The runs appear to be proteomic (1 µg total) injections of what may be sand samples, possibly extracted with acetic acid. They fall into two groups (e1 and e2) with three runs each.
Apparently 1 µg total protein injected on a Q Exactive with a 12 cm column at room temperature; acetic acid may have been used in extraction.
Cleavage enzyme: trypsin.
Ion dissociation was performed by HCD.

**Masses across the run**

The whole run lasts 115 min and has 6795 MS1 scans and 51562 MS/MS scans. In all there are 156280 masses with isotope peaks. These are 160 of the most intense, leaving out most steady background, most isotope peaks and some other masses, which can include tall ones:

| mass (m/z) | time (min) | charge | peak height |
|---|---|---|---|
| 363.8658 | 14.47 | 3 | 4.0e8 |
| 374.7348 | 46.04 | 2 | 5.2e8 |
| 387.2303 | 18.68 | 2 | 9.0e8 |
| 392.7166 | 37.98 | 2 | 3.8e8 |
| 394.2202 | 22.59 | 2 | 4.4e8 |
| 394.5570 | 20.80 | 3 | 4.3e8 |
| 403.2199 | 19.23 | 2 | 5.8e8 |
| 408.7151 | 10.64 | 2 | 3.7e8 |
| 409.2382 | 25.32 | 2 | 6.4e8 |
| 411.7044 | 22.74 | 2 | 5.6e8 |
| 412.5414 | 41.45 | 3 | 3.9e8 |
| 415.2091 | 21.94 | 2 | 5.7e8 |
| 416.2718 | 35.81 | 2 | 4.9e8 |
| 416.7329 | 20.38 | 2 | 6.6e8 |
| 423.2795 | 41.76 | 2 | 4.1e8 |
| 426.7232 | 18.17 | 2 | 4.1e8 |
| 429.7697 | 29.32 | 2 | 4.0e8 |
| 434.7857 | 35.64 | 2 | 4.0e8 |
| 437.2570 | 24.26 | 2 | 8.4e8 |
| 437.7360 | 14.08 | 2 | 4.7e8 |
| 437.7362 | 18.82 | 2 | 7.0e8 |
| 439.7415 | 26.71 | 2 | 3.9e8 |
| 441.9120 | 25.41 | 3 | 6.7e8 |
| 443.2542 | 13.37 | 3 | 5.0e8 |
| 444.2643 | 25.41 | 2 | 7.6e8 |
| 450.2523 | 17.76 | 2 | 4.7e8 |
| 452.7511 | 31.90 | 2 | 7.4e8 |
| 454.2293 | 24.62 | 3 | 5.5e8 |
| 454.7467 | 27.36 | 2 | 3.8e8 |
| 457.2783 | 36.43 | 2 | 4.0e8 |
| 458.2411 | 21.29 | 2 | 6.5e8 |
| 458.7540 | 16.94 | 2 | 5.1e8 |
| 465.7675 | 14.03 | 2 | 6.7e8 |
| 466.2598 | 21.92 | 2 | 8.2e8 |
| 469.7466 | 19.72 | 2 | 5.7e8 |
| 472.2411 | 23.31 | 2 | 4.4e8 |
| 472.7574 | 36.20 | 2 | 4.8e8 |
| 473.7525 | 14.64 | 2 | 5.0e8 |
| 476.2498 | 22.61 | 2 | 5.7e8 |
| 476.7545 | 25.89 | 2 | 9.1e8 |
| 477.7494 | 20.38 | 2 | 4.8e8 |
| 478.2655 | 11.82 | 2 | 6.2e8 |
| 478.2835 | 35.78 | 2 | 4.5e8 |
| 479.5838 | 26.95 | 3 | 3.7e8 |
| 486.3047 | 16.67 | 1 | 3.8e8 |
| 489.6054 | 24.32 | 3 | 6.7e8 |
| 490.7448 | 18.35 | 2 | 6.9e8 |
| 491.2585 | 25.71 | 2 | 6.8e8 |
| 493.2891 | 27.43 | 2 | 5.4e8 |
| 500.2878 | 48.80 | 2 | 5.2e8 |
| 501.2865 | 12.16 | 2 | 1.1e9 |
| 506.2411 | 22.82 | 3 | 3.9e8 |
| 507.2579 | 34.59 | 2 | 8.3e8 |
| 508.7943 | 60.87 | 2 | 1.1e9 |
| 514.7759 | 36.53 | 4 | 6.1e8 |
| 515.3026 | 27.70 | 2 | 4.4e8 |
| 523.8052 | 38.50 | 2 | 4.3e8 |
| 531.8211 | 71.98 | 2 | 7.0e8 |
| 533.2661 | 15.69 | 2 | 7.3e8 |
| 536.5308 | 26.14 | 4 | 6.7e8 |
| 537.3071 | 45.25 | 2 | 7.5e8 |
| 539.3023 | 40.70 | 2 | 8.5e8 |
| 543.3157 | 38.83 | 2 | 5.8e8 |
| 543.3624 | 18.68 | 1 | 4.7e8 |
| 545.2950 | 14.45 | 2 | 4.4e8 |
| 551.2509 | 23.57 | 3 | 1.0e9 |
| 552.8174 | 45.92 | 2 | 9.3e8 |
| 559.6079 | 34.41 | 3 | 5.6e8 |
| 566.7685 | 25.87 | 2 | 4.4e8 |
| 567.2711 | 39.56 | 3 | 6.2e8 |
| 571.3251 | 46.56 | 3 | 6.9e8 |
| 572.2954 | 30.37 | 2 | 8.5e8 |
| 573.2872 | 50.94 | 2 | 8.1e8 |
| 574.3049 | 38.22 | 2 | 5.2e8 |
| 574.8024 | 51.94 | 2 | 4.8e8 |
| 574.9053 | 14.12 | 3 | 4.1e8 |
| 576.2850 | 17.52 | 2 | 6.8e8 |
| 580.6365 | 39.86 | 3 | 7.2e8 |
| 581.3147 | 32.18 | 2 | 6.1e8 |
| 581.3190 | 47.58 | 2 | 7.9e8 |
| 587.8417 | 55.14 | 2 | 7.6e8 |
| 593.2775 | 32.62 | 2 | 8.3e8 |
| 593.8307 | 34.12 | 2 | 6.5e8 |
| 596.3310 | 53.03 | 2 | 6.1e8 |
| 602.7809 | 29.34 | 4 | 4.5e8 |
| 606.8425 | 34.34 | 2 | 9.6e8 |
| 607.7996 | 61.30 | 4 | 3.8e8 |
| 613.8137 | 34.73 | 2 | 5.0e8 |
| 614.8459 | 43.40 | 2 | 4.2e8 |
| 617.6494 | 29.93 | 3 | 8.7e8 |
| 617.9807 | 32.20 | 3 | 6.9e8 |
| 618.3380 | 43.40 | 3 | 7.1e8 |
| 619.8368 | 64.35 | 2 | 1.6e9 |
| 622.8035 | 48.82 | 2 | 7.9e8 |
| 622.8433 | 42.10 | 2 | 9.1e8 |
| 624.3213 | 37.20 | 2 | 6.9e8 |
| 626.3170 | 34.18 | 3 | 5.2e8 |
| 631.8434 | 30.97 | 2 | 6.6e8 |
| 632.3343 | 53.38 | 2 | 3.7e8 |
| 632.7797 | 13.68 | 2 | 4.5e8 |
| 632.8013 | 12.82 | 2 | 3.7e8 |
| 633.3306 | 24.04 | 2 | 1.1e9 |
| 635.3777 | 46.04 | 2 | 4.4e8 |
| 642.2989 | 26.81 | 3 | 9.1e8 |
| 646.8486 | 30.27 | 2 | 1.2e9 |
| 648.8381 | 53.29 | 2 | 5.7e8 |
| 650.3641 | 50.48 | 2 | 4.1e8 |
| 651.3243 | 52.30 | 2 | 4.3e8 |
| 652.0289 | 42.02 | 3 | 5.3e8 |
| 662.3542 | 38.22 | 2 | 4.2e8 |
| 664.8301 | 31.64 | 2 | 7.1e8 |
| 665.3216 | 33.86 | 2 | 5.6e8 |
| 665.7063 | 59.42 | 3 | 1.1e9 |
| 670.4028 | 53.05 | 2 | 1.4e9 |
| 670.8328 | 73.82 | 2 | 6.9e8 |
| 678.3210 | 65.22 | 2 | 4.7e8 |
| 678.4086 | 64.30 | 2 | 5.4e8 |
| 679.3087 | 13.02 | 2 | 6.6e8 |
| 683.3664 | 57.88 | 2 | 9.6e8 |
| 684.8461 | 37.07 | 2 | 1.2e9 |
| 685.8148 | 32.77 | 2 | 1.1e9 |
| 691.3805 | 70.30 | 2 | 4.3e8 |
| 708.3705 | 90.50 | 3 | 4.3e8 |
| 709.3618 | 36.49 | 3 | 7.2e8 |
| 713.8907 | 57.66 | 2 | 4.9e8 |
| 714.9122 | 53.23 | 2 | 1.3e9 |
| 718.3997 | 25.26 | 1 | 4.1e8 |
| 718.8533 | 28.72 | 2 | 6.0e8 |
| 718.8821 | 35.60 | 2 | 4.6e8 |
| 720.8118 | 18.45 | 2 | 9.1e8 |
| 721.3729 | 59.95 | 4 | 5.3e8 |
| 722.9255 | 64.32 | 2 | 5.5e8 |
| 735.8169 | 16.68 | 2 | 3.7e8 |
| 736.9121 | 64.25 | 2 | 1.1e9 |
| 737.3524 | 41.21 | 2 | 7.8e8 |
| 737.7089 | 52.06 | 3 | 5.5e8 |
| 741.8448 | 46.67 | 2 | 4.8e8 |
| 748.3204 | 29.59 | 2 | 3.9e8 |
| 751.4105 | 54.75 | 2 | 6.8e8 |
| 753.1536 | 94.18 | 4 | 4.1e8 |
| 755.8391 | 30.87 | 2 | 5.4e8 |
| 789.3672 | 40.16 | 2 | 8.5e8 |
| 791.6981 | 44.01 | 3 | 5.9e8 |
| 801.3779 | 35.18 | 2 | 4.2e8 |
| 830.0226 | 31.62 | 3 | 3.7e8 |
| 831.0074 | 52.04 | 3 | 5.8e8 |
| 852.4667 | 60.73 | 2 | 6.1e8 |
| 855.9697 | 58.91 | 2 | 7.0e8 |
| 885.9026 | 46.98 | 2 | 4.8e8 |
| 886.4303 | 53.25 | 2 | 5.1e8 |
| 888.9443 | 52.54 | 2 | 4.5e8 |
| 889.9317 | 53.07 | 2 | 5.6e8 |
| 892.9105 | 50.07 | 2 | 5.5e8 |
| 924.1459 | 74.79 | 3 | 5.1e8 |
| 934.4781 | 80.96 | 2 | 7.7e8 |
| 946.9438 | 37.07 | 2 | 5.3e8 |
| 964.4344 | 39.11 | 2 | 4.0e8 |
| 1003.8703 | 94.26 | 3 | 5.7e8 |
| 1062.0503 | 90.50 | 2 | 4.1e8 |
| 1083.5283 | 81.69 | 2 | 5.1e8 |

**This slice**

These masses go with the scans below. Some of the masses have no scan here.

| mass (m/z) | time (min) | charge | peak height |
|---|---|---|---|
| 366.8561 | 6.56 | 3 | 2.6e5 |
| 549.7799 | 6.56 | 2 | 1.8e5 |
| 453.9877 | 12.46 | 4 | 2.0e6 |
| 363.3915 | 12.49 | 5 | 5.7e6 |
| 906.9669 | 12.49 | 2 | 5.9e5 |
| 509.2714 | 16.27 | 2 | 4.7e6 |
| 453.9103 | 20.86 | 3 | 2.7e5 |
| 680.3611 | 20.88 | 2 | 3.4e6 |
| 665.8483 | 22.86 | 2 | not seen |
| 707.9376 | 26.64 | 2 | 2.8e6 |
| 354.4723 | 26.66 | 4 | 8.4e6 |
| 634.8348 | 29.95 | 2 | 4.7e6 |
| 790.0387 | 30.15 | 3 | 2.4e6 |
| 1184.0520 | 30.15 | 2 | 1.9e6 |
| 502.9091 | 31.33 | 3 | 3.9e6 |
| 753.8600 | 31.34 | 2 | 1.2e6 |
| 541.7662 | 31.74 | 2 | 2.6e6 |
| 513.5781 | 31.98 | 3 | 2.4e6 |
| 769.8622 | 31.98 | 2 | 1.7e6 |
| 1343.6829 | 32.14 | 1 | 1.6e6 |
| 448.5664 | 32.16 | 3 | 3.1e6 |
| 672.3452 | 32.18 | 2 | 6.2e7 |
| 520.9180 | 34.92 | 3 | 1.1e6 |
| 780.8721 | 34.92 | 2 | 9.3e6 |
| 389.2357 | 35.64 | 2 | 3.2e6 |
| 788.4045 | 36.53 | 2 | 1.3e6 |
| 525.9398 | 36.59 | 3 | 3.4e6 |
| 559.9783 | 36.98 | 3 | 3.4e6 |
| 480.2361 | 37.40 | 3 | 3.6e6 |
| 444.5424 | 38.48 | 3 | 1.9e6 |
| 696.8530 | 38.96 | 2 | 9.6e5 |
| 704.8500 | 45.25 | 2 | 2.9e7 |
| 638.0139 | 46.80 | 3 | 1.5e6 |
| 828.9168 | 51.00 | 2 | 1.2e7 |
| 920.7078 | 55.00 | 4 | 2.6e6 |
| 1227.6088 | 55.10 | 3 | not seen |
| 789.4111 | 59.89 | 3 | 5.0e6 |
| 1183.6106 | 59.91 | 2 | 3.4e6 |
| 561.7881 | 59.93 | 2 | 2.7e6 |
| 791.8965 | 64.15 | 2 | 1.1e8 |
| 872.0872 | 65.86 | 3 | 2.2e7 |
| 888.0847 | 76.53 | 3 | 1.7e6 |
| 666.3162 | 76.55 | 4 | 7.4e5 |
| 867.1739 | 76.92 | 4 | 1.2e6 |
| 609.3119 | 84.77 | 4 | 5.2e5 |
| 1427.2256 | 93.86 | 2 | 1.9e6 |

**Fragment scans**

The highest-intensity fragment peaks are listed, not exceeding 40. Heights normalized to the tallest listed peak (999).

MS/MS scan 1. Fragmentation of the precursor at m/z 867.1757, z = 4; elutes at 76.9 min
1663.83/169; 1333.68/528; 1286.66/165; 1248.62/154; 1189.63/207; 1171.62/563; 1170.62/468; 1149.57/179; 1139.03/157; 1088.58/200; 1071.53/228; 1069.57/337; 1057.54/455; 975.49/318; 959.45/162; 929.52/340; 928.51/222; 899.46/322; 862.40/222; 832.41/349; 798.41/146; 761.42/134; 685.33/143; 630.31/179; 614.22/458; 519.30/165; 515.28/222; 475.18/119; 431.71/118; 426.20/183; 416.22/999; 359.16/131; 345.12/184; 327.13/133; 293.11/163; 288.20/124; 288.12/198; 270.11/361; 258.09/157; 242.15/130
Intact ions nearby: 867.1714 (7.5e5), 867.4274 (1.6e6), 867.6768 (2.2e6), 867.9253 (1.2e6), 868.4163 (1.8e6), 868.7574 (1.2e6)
Ions assigned: 416.22: y4+, 1171.62: b11-H2O+, 614.22: internal-PC[Carbamidomethyl]SPGD, 270.11: internal-PGD, 832.41: y15++, 975.49: b9+, 515.28: y5+, 862.40: b8+, 1189.63: b11+, 1088.58: b10+, 345.12: internal-PC[Carbamidomethyl]S, 426.20: b4+, 630.31: y6+, 1663.83: y15+, 1286.66: b12+, 1139.03: y21++, 327.13: b3+, 431.71: b8++
Peptide matches: {"DPNVIAHDLLTPC[Carbamidomethyl]SPGDPHAIAMNWLDVPGDK": "90%"}

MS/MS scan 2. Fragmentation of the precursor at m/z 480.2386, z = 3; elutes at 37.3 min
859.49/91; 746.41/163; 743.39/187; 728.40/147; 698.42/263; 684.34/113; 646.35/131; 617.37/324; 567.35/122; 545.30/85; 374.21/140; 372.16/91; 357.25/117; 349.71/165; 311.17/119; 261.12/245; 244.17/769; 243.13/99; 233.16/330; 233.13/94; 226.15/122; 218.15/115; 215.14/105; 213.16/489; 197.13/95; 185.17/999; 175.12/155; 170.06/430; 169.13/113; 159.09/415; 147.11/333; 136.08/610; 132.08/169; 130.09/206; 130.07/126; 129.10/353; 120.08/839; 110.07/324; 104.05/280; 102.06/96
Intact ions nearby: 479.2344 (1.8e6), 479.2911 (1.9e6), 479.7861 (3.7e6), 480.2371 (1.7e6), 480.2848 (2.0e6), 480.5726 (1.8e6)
Ions assigned: 120.08: imm(F), 136.08: imm(Y), 159.09: imm(W), 129.10: y1-H2O+, 147.11: y1+, 110.07: imm(H), 104.05: imm(M), 130.09: y1-NH3+, 218.15: y2+, 684.34: y6+
Peptide matches: {"WFANHVAYTMAK": "90%"}

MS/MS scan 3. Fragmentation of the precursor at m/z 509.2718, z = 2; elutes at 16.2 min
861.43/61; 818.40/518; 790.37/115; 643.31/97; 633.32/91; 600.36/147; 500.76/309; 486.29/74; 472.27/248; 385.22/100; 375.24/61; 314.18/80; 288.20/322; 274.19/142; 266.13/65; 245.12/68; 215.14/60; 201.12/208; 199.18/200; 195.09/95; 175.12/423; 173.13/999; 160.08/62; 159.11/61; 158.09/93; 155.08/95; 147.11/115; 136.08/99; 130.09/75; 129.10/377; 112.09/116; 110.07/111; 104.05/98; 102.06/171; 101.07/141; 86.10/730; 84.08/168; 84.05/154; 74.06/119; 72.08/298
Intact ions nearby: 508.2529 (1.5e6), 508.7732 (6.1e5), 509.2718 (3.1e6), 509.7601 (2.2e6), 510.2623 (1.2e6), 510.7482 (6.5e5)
Ions assigned: 86.10: imm(L/I), 175.12: y1+, 500.76: parent-NH3++, 102.06: imm(E), 84.05: imm(E-H2O), 112.09: imm(R-NH3), 385.22: b3+, 643.31: b5+, 158.09: y1-NH3+, 633.32: y5+, 245.12: y2-NH3+, 861.43: y7+, 375.24: y3+
Peptide matches: {"RLDEELSR": "99%"}

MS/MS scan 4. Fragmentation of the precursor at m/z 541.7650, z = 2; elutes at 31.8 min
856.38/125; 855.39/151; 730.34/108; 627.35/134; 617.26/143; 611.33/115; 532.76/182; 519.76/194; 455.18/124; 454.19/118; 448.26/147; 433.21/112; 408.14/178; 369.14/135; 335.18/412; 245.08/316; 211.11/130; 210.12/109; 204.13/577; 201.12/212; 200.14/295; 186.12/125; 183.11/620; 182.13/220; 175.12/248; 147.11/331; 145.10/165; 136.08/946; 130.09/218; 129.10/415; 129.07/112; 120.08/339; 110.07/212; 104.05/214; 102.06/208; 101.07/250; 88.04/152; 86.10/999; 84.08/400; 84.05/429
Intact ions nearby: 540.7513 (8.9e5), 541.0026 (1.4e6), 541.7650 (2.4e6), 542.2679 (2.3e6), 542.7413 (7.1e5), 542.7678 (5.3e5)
Ions assigned: 86.10: imm(L/I), 136.08: imm(Y), 204.13: y2+, 84.05: imm(E-H2O), 129.10: y1-H2O+, 335.18: y3+, 84.08: imm(K-NH3), 147.11: y1+, 245.08: internal-DE, 200.14: a2+, 101.07: a1+, 130.09: y1-NH3+, 104.05: imm(M), 102.06: imm(E), 532.76: parent-H2O++, 408.14: internal-DEY, 88.04: imm(D), 855.39: y7+, 448.26: y4+, 617.26: b5-H2O+, 211.11: b2-NH3+, 186.12: y2-H2O+, 455.18: b4-NH3+, 454.19: b4-H2O+, 611.33: y5+, 210.12: b2-H2O+, 730.34: b6-H2O+
Peptide matches: {"QVDEYLMGK": "99%"}

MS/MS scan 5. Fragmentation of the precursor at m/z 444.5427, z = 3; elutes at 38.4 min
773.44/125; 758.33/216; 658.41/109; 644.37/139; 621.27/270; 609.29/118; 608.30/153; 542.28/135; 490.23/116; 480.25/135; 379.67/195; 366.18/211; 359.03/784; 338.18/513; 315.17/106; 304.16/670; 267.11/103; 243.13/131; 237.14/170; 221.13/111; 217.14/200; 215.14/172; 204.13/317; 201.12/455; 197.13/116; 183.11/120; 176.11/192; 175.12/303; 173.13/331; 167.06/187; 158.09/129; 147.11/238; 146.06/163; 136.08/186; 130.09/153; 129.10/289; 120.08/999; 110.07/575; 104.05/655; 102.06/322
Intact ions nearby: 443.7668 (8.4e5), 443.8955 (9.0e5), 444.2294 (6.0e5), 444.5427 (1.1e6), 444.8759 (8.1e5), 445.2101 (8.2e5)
Ions assigned: 304.16: y2+, 104.05: imm(M), 110.07: imm(H), 102.06: imm(E), 175.12: y1+, 621.27: y5+, 758.33: y6+, 379.67: y6++, 158.09: y1-NH3+, 490.23: y4+
Peptide matches: {"MSLELHMADER": "99%"}

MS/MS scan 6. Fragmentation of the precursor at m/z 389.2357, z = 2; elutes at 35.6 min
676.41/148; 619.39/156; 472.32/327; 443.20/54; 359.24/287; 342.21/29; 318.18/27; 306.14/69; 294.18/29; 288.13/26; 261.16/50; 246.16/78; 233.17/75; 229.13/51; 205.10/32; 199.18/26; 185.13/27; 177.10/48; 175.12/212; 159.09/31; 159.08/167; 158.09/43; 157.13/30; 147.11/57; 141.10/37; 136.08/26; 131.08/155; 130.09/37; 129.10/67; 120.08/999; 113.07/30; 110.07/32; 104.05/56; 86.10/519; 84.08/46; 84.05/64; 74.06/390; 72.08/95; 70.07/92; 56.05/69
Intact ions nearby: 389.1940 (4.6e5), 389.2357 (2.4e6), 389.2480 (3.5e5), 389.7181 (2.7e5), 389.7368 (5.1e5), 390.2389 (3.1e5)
Ions assigned: 120.08: imm(F), 86.10: imm(L/I), 74.06: a1+, 472.32: y4+, 359.24: y3+, 175.12: y1+, 159.08: b2+, 619.39: y5+, 131.08: a2+, 676.41: y6+, 246.16: y2+, 233.17: internal-FL-CO, 306.14: b3+, 229.13: y2-NH3+, 261.16: internal-FL, 177.10: internal-GF-CO, 158.09: y1-NH3+, 205.10: internal-GF, 157.13: internal-LA-CO, 342.21: y3-NH3+, 185.13: internal-LA, 318.18: internal-GFL, 288.13: b3-H2O+
Peptide matches: {"TGFLLAR": "99%"}

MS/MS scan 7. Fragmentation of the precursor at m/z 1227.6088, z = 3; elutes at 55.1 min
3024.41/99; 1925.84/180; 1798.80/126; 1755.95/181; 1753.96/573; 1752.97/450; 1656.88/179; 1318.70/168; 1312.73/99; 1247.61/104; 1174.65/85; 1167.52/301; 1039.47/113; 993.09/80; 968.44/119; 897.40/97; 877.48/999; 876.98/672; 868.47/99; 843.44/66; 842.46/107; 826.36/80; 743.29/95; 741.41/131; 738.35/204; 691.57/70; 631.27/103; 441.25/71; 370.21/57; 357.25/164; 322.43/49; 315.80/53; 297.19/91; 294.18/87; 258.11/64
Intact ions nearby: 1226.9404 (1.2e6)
Ions assigned: 877.48: y16++ isotope, 876.98: y16++, 1753.96: y16+ isotope, 1752.97: y16+, 1925.84: b18+, 357.25: y3+, 741.41: y7+, 842.46: y8+, 631.27: b5+, 1312.73: y12+, 868.47: y16-NH3++, 297.19: internal-PAK, 441.25: internal-PPVF, 258.11: internal-DAA, 370.21: internal-QLQ
Peptide matches: {"EMEQLQPAKPSDDDAAAQPPVFTQQLTGPTEPLK via the M+3 peak": "40%", "EMEQLQ[Deamidated]PAKPSDDDAAAQPPVFTQQLTGPTEPLK via the M+2 peak": "5%"}
The extra dalton could be deamidation or an isotope peak.

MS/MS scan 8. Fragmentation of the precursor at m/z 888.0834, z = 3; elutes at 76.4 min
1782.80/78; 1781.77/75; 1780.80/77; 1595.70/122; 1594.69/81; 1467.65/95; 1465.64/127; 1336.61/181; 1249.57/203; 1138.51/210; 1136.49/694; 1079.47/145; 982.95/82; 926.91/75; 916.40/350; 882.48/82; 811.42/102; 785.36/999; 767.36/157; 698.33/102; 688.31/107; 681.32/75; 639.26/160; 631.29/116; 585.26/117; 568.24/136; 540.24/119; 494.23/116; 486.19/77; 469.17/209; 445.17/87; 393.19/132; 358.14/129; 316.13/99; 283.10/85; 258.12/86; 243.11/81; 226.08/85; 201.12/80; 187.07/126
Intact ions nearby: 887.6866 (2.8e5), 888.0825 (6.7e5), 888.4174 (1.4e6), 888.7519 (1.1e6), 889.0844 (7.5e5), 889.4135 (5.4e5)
Ions assigned: 785.36: y7+, 1136.49: y10+, 916.40: y8+, 469.17: b5-NH3+, 1249.57: y11+, 1336.61: y12+, 639.26: internal-PGHTMD, 767.36: y7-H2O+, 1079.47: y9+, 568.24: b6-NH3+, 393.19: y3+, 358.14: b4+, 1465.64: y13+, 187.07: b2+, 1595.70: y14+ isotope, 540.24: y9++, 585.26: b6+, 631.29: y5+, 494.23: y4+, 688.31: y6+, 811.42: b8+, 316.13: internal-WE, 445.17: internal-WEE, 258.12: internal-AW, 226.08: b3-H2O+, 982.95: y17++, 882.48: b9+, 243.11: internal-NQ, 1594.69: y14+, 201.12: internal-SI, 486.19: b5+, 1780.80: y15+, 681.32: b7-NH3+
Peptide matches: {"ADGNQVILAWEESIGYMPGHTMDK": "99%"}

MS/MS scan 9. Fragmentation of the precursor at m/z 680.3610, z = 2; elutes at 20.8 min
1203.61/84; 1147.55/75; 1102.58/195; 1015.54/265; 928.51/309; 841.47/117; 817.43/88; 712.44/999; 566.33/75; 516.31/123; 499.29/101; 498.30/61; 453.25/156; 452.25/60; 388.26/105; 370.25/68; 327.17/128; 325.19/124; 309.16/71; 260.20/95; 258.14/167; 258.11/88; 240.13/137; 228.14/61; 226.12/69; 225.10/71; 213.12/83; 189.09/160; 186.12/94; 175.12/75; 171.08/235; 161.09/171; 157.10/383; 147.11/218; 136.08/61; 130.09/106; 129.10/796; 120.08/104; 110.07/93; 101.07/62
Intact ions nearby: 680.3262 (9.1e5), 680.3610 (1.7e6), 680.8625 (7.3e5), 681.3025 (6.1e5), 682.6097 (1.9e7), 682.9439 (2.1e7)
Ions assigned: 712.44: y6+, 129.10: a2+, 157.10: b2+, 928.51: y8+, 1015.54: y9+, 171.08: internal-TS-H2O, 147.11: y1+, 1102.58: y10+, 161.09: internal-TS-CO, 258.14: b3+, 189.09: internal-TS, 453.25: internal-PVQQ, 240.13: b3-H2O+, 327.17: b4-H2O+, 325.19: internal-PVQ, 516.31: y4+, 841.47: y7+, 130.09: y1-NH3+, 388.26: y3+, 499.29: y4-NH3+, 260.20: y2+, 1203.61: y11+, 566.33: internal-PVQQL, 370.25: y3-H2O+, 101.07: imm(Q), 228.14: internal-VQ, 498.30: y4-H2O+
Peptide matches: {"GVTSSSEPVQQLK": "99%"}

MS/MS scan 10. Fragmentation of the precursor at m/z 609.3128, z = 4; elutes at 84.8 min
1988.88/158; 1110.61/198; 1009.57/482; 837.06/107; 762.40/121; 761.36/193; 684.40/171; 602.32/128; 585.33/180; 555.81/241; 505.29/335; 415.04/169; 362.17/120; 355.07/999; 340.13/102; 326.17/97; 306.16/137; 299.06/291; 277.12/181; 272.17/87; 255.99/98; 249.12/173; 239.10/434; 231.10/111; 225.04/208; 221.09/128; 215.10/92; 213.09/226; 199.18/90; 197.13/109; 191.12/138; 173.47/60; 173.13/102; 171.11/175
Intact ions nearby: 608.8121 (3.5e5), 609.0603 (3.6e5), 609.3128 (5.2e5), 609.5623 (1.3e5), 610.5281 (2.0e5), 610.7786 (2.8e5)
Ions assigned: 1009.57: y9+, 505.29: y9++, 555.81: y10++, 1110.61: y10+, 761.36: b7+, 585.33: y5+, 171.11: b2+, 684.40: y6+, 362.17: internal-FVD, 326.17: internal-PDI
Peptide matches: {"GLGAEWFVDAFETPDIVSHITK via the M+2 peak": "90%"}

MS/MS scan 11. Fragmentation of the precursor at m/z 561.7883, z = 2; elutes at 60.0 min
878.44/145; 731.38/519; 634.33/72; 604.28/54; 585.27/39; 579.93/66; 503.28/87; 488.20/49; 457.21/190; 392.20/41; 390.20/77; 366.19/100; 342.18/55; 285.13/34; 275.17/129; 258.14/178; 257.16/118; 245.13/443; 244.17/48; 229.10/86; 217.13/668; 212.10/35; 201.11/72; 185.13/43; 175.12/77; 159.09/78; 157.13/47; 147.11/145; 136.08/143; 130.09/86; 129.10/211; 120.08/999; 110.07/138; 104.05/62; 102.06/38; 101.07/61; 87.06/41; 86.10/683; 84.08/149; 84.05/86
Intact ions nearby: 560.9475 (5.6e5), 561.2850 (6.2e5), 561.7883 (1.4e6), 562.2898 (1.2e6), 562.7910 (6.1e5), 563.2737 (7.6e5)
Ions assigned: 120.08: imm(F), 86.10: imm(L/I), 217.13: a2+, 731.38: y6+, 245.13: b2+, 129.10: y1-H2O+, 457.21: internal-PMLD, 258.14: y2-NH3+, 84.08: imm(K-NH3), 147.11: y1+, 878.44: y7+, 275.17: y2+, 257.16: y2-H2O+, 366.19: y6++, 503.28: y4+, 229.10: internal-PM, 84.05: imm(Q-NH3), 130.09: y1-NH3+, 390.20: y3+, 201.11: internal-PM-CO, 634.33: y5+, 104.05: imm(M), 101.07: imm(Q), 342.18: internal-PFP, 392.20: b3+, 585.27: internal-PMLDQ
Peptide matches: {"FPFPMLDQK": "99%"}

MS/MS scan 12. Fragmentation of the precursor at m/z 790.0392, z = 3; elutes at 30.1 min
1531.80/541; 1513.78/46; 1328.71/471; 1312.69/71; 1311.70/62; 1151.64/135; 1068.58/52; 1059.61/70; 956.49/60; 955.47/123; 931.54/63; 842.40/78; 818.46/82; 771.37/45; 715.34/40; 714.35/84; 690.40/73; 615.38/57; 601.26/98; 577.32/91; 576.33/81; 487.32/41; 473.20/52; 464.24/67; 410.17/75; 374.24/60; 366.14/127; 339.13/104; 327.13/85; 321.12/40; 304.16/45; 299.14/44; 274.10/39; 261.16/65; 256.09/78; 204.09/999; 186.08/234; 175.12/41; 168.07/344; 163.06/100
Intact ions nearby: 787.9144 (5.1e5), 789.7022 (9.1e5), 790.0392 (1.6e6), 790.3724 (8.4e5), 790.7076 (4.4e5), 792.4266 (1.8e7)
Ions assigned: 204.09: ox HexNAc, 1531.80: Y1+, 1328.71: Y0+, 168.07: ox HexNAc-2H2O, 186.08: ox HexNAc-H2O, 366.14: ox HexHexNAc, 955.47: b9+, 601.26: b6+, 327.13: b4-H2O+, 714.35: b7+, 256.09: b3-H2O+, 842.40: b8+, 261.16: y2+, 374.24: y3+, 615.38: y5+, 473.20: b5+, 1068.58: b10+, 487.32: y4+, 274.10: b3+
Peptide matches: {"ADSAQQLQILNK plus an N-glycan near 1038 Da; its composition is open, taking the precursor as the M+1 isotope peak": "90%"}

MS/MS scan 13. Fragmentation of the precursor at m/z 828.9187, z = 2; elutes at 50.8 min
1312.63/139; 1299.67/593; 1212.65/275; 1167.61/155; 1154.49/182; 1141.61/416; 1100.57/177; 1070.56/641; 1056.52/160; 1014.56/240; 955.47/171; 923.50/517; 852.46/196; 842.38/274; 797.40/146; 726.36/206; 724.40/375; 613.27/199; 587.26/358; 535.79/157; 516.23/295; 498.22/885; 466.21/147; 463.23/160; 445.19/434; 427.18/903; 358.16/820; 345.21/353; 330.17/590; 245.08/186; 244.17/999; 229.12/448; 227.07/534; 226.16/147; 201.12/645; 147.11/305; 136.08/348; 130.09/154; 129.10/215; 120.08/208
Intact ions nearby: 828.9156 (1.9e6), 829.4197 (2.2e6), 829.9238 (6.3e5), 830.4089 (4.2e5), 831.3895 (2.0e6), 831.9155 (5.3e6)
Ions assigned: 244.17: y2+, 427.18: b4-H2O+, 498.22: b5-H2O+, 358.16: b3+, 201.12: internal-IS, 1070.56: y9+, 1299.67: y12+, 330.17: a3+, 227.07: b2-H2O+, 923.50: y8+, 229.12: internal-DI, 445.19: b4+, 1141.61: y10+, 724.40: y6+, 587.26: b6+, 345.21: y3+, 147.11: y1+, 516.23: b5+, 1212.65: y11+, 129.10: y1-H2O+, 120.08: imm(F), 852.46: y7+, 245.08: b2+, 535.79: y9++, 130.09: y1-NH3+, 466.21: internal-AQHE, 226.16: y2-H2O+
Peptide matches: {"[Acetyl]-SDISAAFAQHEITPK": "99%"}

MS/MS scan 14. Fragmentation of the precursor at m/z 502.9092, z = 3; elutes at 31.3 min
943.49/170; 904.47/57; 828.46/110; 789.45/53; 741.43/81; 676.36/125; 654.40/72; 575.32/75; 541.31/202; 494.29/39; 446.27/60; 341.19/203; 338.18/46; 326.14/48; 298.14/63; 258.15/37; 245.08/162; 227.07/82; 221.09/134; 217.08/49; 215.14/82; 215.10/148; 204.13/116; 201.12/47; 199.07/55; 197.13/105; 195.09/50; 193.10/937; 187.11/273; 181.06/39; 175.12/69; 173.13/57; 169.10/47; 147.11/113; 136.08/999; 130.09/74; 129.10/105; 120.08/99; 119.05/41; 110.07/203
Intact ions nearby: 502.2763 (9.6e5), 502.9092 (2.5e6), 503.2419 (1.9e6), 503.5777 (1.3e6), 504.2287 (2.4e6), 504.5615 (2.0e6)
Ions assigned: 136.08: imm(Y), 193.10: a2+, 187.11: y2-NH3+, 110.07: imm(H), 341.19: y3+, 541.31: y5+, 943.49: y9+, 245.08: internal-ED, 215.10: internal-DV, 221.09: b2+, 204.13: y2+, 147.11: y1+, 828.46: y8+, 129.10: y1-H2O+, 227.07: internal-ED-H2O, 741.43: y7+, 130.09: y1-NH3+, 654.40: y6+, 173.13: internal-SI-CO, 195.09: internal-HG, 217.08: internal-ED-CO, 201.12: internal-SI, 338.18: internal-SLH
Peptide matches: {"GYEDVDSSISLHGK": "99%"}

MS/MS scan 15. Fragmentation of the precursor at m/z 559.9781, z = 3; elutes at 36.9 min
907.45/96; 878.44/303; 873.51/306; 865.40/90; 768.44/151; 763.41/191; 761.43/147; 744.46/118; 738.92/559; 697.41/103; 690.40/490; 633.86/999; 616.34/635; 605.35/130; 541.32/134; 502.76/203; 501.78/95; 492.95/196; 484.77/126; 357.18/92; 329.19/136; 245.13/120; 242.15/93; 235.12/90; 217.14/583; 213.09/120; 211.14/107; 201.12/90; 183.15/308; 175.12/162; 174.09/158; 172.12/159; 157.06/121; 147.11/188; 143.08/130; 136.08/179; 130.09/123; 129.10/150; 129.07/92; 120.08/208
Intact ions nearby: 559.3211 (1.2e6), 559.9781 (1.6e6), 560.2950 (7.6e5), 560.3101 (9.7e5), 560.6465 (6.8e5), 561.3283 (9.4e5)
Ions assigned: 633.86: y11++, 738.92: y13++, 690.40: y12++, 492.95: y13+++, 175.12: y1+, 174.09: a2+, 329.19: y3+, 541.32: y9++, 605.35: y10++, 484.77: y8++
Peptide matches: {"NSPLGQIIQNQRPGR": "99%"}

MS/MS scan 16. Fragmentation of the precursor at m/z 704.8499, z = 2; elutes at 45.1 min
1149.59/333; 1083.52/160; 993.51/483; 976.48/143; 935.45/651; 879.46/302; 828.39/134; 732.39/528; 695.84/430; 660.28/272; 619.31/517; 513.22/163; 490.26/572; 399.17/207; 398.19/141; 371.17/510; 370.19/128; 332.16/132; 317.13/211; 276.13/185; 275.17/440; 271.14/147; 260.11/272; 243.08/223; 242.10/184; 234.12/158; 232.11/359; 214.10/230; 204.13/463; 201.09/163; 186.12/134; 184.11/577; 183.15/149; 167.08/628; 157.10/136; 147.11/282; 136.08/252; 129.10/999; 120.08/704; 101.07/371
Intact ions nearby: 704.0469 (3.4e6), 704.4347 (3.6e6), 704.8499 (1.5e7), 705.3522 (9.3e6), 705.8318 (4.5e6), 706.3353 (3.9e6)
Ions assigned: 129.10: y1-H2O+, 120.08: imm(F), 490.26: y5+, 732.39: y7+, 619.31: y6+, 993.51: y9+, 204.13: y2+, 275.17: y3+, 695.84: parent-H2O++, 101.07: a1+, 232.11: a2+, 1149.59: y11+, 879.46: y8+, 147.11: y1+, 660.28: b6-NH3+, 260.11: b2+, 243.08: b2-NH3+, 317.13: b3+, 399.17: b4-NH3+, 242.10: b2-H2O+, 513.22: b5-NH3+, 271.14: internal-GVN, 976.48: y9-NH3+, 398.19: b4-H2O+, 157.10: internal-GV, 186.12: y2-H2O+
Peptide matches: {"QMGVNFLESQAGK": "99%"}

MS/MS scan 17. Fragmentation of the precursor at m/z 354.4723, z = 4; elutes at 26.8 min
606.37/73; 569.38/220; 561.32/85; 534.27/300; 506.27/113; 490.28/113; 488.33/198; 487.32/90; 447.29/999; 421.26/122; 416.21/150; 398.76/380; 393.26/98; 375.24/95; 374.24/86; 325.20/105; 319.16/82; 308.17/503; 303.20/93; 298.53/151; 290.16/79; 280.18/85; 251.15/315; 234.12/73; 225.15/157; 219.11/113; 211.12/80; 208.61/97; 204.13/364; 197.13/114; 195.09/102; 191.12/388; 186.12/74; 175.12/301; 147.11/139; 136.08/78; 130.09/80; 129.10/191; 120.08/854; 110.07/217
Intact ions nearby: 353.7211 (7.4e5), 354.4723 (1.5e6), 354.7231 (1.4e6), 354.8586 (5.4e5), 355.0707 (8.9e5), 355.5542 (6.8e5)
Ions assigned: 447.29: y8++, 308.17: b3+, 398.76: y7++, 251.15: b2+, 175.12: y1+, 569.38: y5+, 110.07: imm(H), 298.53: y8+++, 421.26: b4+, 325.20: internal-PAR, 195.09: internal-HG, 393.26: a4+, 280.18: a3+, 290.16: b3-H2O+, 606.37: internal-PARPIA
Peptide matches: {"LHGITPARPIALR": "99%"}

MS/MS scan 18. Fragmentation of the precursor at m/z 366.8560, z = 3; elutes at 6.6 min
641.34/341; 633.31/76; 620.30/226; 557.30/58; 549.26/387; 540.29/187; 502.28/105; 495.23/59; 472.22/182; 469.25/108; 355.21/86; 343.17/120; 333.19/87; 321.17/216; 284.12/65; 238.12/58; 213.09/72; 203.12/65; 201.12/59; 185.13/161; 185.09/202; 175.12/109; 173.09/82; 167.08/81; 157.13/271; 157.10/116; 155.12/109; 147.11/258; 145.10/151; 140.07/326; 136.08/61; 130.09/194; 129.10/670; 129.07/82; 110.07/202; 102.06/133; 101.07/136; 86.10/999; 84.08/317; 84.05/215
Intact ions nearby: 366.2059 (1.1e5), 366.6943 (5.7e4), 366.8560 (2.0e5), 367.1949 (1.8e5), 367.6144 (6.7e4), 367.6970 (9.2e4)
Ions assigned: 129.10: y1-H2O+, 641.34: y6+, 84.08: imm(K-NH3), 147.11: y1+, 321.17: y6++, 84.05: imm(E-H2O), 110.07: imm(H), 130.09: y1-NH3+, 540.29: y5+, 102.06: a1+, 469.25: y4+, 355.21: y3+, 213.09: b2-H2O+, 284.12: b3-H2O+, 201.12: y2-NH3+
Peptide matches: {"ETAGVTANHAK": "99%"}

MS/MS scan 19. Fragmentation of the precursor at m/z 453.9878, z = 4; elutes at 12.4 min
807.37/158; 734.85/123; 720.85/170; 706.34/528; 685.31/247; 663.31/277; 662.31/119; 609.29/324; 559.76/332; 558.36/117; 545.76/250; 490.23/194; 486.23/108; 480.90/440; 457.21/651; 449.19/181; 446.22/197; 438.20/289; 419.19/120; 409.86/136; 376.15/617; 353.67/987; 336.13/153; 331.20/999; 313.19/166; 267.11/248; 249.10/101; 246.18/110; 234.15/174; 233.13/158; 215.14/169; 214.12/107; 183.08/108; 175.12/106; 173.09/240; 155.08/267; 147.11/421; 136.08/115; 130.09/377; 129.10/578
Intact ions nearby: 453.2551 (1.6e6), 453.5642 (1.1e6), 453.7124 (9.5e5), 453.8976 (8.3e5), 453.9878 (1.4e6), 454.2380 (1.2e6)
Ions assigned: 457.21: b12+++, 129.10: y1-H2O+, 147.11: y1+, 130.09: y1-NH3+, 559.76: b9++, 438.20: b11+++, 267.11: b2+, 685.31: b12++, 490.23: b13+++, 313.19: internal-GGVV, 734.85: b13++, 419.19: b10+++, 558.36: y6+, 246.18: y2+, 486.23: b8++, 214.12: internal-GGV, 249.10: b2-H2O+
Peptide matches: {"HEENHRPAFHGGVVVK": "99%"}

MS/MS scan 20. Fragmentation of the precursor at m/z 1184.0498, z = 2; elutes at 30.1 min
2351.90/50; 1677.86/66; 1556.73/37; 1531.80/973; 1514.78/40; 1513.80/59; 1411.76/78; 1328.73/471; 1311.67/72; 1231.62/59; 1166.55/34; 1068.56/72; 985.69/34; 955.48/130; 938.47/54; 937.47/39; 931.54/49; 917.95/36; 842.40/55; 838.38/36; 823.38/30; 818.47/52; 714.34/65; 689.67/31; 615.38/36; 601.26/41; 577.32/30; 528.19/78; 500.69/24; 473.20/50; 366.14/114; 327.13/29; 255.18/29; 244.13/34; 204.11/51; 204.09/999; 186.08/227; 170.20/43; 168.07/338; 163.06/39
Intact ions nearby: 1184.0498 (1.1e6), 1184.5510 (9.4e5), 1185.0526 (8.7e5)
Ions assigned: 204.09: ox HexNAc, 1531.80: Y1+, 1328.73: Y0+, 168.07: ox HexNAc-2H2O, 186.08: ox HexNAc-H2O, 955.48: b9+, 366.14: ox HexHexNAc, 528.19: ox Hex2HexNAc, 1068.56: b10+, 1677.86: Y1+Fuc+, 714.34: b7+, 842.40: b8+, 473.20: b5+, 601.26: b6+, 937.47: b9-H2O+, 615.38: y5+, 244.13: y2-NH3+, 327.13: b4-H2O+
Peptide matches: {"ADSAQQLQILN[Glycan:HexNAc2Hex3Fuc1]K": "90%"}

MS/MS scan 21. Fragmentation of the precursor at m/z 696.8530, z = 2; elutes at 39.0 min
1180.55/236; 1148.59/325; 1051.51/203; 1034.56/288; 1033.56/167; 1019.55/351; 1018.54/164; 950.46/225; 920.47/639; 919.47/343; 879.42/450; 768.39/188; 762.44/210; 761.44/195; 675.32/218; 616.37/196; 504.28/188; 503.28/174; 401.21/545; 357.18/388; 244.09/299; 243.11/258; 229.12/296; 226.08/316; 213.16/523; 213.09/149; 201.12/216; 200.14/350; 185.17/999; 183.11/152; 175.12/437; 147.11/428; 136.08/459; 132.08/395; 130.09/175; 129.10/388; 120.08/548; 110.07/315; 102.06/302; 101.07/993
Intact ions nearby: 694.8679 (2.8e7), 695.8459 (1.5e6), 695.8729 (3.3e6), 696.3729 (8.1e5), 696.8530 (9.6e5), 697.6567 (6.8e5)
Ions assigned: 185.17: a2+, 101.07: imm(Q), 120.08: imm(F), 213.16: b2+, 879.42: y8+, 147.11: y1+, 129.10: y1-H2O+, 357.18: internal-DQL, 102.06: imm(E), 1180.55: y11+, 950.46: y9+, 675.32: y6+, 1051.51: y10+, 130.09: y1-NH3+, 503.28: y4+
Peptide matches: {"LVETAGFGDQLDK": "99%"}

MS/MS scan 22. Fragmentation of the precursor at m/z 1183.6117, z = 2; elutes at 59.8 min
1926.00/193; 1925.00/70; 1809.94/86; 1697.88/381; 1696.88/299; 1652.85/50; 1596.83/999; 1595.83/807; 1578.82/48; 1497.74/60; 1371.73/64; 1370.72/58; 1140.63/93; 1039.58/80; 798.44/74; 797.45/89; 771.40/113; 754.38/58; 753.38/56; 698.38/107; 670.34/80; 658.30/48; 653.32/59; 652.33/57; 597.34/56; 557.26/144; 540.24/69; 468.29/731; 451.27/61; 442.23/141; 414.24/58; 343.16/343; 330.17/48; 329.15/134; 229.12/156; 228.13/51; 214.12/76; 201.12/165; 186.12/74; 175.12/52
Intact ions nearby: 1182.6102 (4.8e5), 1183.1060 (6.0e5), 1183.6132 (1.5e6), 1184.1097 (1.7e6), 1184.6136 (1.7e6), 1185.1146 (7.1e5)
Ions assigned: 1596.83: y14+ isotope, 1595.83: y14+, 468.29: y4+, 1697.88: y15+ isotope, 343.16: b3+, 1696.88: y15+, 201.12: a2+, 229.12: b2+, 557.26: b5+, 442.23: b4+, 329.15: internal-NVD, 771.40: b7+, 698.38: y6+, 1140.63: y10+, 797.45: y7+, 1039.58: y9+, 670.34: b6+, 214.12: internal-NV, 186.12: internal-NV-CO, 1925.00: y17+, 540.24: b5-NH3+, 1371.73: y12+ isotope, 451.27: y4-NH3+, 653.32: b6-NH3+, 414.24: a4+, 1370.72: y12+, 652.33: b6-H2O+, 597.34: y5+, 753.38: b7-H2O+, 175.12: y1+, 228.13: internal-LN, 330.17: internal-DIT, 1578.82: y14-NH3+
Peptide matches: {"DLNVDITPQTETLEVTEPPVR": "99%"}

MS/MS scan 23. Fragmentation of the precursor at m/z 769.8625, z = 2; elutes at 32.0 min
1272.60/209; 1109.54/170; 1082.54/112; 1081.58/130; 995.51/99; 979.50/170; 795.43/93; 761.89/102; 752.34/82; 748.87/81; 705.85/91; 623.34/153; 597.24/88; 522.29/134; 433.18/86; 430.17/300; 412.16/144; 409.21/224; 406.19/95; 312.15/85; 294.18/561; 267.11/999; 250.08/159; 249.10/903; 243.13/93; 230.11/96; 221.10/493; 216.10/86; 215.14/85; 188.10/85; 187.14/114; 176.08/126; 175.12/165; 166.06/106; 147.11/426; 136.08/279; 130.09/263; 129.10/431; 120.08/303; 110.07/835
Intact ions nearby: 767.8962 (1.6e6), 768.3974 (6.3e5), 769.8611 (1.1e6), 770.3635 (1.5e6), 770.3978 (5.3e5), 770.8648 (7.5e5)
Ions assigned: 267.11: b2+, 249.10: b2-H2O+, 110.07: imm(H), 294.18: y2+, 129.10: y1-H2O+, 147.11: y1+, 120.08: imm(F), 430.17: b3+, 136.08: imm(Y), 130.09: y1-NH3+, 409.21: y3+, 1272.60: y11+, 1109.54: y10+, 623.34: y5+, 412.16: b3-H2O+, 522.29: y4+, 187.14: internal-TI-CO, 995.51: y9+, 795.43: y7+, 597.24: b5-H2O+, 215.14: internal-TI
Peptide matches: {"EHYNAETATIDFK": "99%"}

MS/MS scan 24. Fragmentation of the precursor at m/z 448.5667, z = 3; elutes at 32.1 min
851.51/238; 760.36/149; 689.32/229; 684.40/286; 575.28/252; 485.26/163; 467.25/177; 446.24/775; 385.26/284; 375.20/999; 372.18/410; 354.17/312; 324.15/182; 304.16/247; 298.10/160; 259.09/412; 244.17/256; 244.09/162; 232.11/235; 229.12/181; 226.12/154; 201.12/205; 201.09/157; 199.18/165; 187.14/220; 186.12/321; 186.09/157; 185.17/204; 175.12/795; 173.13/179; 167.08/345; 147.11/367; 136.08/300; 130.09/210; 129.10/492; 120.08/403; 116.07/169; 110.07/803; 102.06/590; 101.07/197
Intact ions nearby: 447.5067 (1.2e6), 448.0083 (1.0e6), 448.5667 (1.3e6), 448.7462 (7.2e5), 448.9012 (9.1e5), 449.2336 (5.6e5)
Ions assigned: 375.20: y3+, 175.12: y1+, 446.24: y4+, 102.06: a1+, 259.09: b2+, 372.18: b3+, 354.17: b3-H2O+, 575.28: y5+, 304.16: y2+, 689.32: y6+, 467.25: b4-H2O+, 485.26: b4+, 244.09: internal-NE, 186.09: internal-AN, 201.09: internal-EA, 760.36: y7+
Peptide matches: {"EELLVANEAAER": "99%"}

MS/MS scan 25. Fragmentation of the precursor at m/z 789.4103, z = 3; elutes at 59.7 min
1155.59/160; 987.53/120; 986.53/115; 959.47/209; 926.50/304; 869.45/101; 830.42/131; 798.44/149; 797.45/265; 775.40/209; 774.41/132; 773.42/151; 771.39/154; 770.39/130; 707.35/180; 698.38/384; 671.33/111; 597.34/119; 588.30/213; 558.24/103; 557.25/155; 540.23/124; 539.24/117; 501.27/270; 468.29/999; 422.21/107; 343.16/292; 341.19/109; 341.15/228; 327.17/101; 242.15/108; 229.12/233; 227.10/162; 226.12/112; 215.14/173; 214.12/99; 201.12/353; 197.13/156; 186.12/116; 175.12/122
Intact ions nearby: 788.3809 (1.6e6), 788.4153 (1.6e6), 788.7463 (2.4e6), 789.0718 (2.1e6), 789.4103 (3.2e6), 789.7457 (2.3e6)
Same neutral mass as scan 22, at another charge and at about the same time. Recurring here: that scan's b3+, b5+, b7+, y1+, y4+, y5+, y6+ and y7+.
Ions assigned: 468.29: y4+, 698.38: y6+, 201.12: a2+, 926.50: y8+, 343.16: b3+, 797.45: y7+, 229.12: b2+, 215.14: internal-IT, 227.10: internal-EP, 197.13: internal-PV, 557.25: b5+, 771.39: b7+, 540.23: b5-NH3+, 175.12: y1+, 597.34: y5+, 539.24: b5-H2O+, 186.12: y3++, 226.12: internal-PQ, 327.17: internal-TPQ, 214.12: internal-NV
Peptide matches: {"DLNVDITPQTETLEVTEPPVR": "99%"}
Apparently also in the isolation window: HNAVGIDLGTTYSC[Carbamidomethyl]VGVFMHGK, 3+, precursor 788.38. Ions: 341.19: y3+, 422.21: b4+, 707.35: b7+, 775.40: y7+

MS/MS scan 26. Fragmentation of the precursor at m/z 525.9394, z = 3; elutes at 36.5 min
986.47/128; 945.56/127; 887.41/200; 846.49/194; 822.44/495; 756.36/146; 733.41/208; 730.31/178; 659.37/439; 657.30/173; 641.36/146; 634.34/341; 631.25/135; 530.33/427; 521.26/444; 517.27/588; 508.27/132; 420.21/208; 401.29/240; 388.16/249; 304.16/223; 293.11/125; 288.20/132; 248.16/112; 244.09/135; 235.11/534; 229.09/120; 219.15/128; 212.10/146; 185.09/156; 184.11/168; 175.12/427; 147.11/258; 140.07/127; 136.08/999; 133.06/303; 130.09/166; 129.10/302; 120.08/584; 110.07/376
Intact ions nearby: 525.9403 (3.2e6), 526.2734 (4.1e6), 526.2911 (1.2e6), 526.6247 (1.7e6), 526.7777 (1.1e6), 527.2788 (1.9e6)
Ions assigned: 136.08: imm(Y), 521.26: y5+, 110.07: imm(H), 634.34: y6+, 129.10: y1-H2O+, 147.11: y1+, 388.16: internal-SYH, 733.41: y7+, 420.21: y4+, 846.49: y8+, 730.31: b6+, 130.09: y1-NH3+, 244.09: b2+, 631.25: b5+, 945.56: y9+
Peptide matches: {"DQSYHVIVLTGSEK": "99%"}

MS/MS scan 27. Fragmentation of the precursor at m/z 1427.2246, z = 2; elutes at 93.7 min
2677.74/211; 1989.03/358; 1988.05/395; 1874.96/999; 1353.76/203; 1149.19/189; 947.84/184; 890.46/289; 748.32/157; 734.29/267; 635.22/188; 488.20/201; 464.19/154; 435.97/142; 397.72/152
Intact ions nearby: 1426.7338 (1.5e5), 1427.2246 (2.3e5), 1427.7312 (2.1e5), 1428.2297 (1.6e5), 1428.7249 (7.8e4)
Ions assigned: 1874.96: y17+, 1988.05: y18+, 734.29: b7-H2O+, 488.20: b5+
Peptide matches: {"VDTGDYTILPTSELNTLEGTLTELEK via the M+1 peak": "60%"}

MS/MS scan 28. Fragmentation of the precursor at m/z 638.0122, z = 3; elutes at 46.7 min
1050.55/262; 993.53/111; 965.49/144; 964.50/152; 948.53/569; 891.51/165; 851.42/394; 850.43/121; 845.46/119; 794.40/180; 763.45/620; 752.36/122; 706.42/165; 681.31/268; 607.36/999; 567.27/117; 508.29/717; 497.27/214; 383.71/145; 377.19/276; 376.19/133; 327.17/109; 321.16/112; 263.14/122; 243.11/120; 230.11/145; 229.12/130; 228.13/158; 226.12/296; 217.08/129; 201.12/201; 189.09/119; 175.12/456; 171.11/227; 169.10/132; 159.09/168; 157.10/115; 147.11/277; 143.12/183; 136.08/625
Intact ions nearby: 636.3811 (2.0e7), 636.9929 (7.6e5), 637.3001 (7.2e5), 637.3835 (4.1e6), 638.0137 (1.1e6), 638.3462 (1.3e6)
Ions assigned: 607.36: y5+, 508.29: y4+, 136.08: imm(Y), 763.45: y7+, 948.53: y10+, 175.12: y1+, 851.42: b8+, 681.31: b6+, 171.11: b2+, 143.12: a2+, 794.40: b7+, 706.42: y6+, 891.51: y9+, 228.13: internal-NI, 964.50: b9+, 243.11: internal-GGAG, 567.27: b5+, 157.10: internal-GV, 321.16: y2-NH3+
Peptide matches: {"VAMQHNIGIGGAGVVGLYR": "99%"}

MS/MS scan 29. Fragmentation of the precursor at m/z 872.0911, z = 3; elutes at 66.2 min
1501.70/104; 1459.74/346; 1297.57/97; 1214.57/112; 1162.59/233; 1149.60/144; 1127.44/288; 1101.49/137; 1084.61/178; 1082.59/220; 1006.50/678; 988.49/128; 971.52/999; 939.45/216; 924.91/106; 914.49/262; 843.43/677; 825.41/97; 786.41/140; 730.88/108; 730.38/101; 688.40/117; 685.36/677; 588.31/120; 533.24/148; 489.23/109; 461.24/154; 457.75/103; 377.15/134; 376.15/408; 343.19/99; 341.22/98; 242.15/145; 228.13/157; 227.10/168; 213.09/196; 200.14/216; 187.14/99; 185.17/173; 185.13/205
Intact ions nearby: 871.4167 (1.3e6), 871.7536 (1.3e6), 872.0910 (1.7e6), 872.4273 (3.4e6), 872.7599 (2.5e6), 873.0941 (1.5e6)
Ions assigned: 1006.50: y9+, 685.36: y6+, 843.43: y8+, 1162.59: y11+, 185.17: a2+, 533.24: internal-PGTNY, 786.41: y7+, 377.15: internal-FND, 988.49: y9-H2O+, 588.31: y5+, 343.19: y6++
Peptide matches: {"LVPGTNYSMFNDLGVYGTPGQVER": "90%"}

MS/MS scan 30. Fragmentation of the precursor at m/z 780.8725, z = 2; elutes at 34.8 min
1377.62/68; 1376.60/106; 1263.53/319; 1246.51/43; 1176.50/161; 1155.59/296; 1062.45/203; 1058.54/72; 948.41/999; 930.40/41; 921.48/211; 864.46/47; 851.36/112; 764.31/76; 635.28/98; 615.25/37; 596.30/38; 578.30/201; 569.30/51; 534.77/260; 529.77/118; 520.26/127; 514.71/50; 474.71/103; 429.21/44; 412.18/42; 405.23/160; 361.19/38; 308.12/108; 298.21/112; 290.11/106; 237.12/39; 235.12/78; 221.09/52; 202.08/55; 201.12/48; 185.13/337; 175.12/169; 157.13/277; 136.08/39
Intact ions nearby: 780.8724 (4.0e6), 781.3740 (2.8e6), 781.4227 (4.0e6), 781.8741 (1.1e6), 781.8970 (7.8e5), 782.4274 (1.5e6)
Ions assigned: 948.41: y8+, 185.13: b2+, 1263.53: y11+, 157.13: a2+, 1062.45: y9+, 175.12: y1+, 1176.50: y10+, 405.23: y3+, 520.26: y4+, 298.21: b3+, 851.36: y7+, 1376.60: y12+, 474.71: y8++, 635.28: y5+, 202.08: internal-SN, 201.12: internal-LS, 429.21: internal-LSNN, 1246.51: y11-NH3+, 930.40: y8-H2O+, 596.30: b6-NH3+
Peptide matches: {"AILSNNPSEDDMVR": "99%"}

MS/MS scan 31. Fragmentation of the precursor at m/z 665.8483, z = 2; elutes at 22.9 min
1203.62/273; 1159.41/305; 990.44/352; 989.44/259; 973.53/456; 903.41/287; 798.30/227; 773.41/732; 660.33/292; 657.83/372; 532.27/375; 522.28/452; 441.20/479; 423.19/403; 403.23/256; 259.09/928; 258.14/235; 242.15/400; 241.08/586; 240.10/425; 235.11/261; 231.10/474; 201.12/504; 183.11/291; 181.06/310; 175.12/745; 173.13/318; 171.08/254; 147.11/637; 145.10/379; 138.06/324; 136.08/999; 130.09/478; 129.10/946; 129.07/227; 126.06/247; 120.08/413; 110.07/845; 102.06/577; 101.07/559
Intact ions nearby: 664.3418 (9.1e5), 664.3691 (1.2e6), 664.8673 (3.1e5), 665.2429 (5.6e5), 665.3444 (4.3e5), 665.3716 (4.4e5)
Ions assigned: 129.10: y1-H2O+, 259.09: b2+, 773.41: y7+, 147.11: y1+, 241.08: b2-H2O+, 102.06: a1+, 101.07: imm(Q), 201.12: y2-NH3+, 441.20: b4-H2O+, 130.09: y1-NH3+, 231.10: a2+, 973.53: y9+, 532.27: y5+, 660.33: y6+, 403.23: y4+
Peptide matches: {"EEVTVIQEGQAK": "99%"}

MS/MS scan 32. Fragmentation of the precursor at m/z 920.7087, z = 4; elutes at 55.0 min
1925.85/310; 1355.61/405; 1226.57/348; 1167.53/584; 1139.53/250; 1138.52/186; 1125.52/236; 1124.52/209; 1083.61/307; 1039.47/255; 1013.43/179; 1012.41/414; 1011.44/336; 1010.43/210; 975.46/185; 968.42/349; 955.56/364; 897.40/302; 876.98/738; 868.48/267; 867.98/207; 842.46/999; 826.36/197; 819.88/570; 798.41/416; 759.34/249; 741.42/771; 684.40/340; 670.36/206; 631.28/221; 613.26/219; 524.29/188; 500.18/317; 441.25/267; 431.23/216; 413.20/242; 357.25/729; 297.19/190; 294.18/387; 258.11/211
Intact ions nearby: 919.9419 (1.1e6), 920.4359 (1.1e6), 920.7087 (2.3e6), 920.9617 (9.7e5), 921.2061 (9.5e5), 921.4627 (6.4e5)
Ions assigned: 842.46: y8+, 741.42: y7+, 876.98: y16++, 357.25: y3+, 294.18: internal-PPV, 955.56: y9+, 684.40: y6+, 500.18: b4-H2O+, 1925.85: b18+, 1083.61: y10+, 441.25: internal-PPVF, 868.48: y16-NH3++, 759.34: b6+, 631.28: b5+, 613.26: b5-H2O+, 258.11: internal-EQ, 867.98: y16-H2O++, 670.36: internal-PPVFTQ, 297.19: internal-PAK
Peptide matches: {"EMEQLQPAKPSDDDAAAQPPVFTQQLTGPTEPLK via the M+2 peak": "90%"}

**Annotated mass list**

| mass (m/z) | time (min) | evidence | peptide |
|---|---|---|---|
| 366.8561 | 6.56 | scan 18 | ETAGVTANHAK |
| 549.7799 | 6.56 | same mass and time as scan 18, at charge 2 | ETAGVTANHAK |
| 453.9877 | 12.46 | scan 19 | HEENHRPAFHGGVVVK |
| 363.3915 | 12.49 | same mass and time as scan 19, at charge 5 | HEENHRPAFHGGVVVK |
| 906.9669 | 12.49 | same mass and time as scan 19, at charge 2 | HEENHRPAFHGGVVVK |
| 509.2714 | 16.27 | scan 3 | RLDEELSR |
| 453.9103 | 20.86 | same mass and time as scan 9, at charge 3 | GVTSSSEPVQQLK |
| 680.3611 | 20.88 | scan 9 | GVTSSSEPVQQLK |
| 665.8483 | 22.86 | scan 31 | EEVTVIQEGQAK |
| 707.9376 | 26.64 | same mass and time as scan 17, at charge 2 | LHGITPARPIALR |
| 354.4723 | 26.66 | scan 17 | LHGITPARPIALR |
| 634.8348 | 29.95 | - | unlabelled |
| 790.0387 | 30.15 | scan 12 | ADSAQQLQILNK with an N-glycan of about 1038 Da, composition not settled, taking the precursor as the M+1 isotope peak |
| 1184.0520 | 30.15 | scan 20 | ADSAQQLQILN[Glycan:HexNAc2Hex3Fuc1]K |
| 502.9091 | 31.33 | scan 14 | GYEDVDSSISLHGK |
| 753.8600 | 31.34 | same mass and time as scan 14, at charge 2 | GYEDVDSSISLHGK |
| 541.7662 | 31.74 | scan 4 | QVDEYLMGK |
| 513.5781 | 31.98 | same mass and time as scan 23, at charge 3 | EHYNAETATIDFK |
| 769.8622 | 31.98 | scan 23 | EHYNAETATIDFK |
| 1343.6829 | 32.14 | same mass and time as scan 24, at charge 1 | EELLVANEAAER |
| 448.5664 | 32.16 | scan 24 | EELLVANEAAER |
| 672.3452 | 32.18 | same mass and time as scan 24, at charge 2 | EELLVANEAAER |
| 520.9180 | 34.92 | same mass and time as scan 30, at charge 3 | AILSNNPSEDDMVR |
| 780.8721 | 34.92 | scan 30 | AILSNNPSEDDMVR |
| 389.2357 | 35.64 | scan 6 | TGFLLAR |
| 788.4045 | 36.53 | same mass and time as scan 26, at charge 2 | DQSYHVIVLTGSEK |
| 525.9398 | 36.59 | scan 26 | DQSYHVIVLTGSEK |
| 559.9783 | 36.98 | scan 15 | NSPLGQIIQNQRPGR |
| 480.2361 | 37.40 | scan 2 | WFANHVAYTMAK |
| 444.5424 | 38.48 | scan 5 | MSLELHMADER |
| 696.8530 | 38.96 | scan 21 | LVETAGFGDQLDK |
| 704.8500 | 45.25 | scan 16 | QMGVNFLESQAGK |
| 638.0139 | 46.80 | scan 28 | VAMQHNIGIGGAGVVGLYR |
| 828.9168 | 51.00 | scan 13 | [Acetyl]-SDISAAFAQHEITPK |
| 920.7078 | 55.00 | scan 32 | EMEQLQPAKPSDDDAAAQPPVFTQQLTGPTEPLK via the M+2 peak |
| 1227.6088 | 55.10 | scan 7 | EMEQLQPAKPSDDDAAAQPPVFTQQLTGPTEPLK via the M+3 peak (only a guess) |
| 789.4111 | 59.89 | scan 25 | DLNVDITPQTETLEVTEPPVR |
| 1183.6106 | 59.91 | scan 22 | DLNVDITPQTETLEVTEPPVR |
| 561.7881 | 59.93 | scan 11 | FPFPMLDQK |
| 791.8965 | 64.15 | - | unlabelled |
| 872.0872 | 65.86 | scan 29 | LVPGTNYSMFNDLGVYGTPGQVER |
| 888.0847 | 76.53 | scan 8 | ADGNQVILAWEESIGYMPGHTMDK |
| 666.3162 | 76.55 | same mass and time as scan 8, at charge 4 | ADGNQVILAWEESIGYMPGHTMDK |
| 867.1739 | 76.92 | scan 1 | DPNVIAHDLLTPC[Carbamidomethyl]SPGDPHAIAMNWLDVPGDK |
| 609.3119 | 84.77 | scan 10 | GLGAEWFVDAFETPDIVSHITK via the M+2 peak |
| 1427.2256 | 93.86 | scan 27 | VDTGDYTILPTSELNTLEGTLTELEK via the M+1 peak (uncertain) |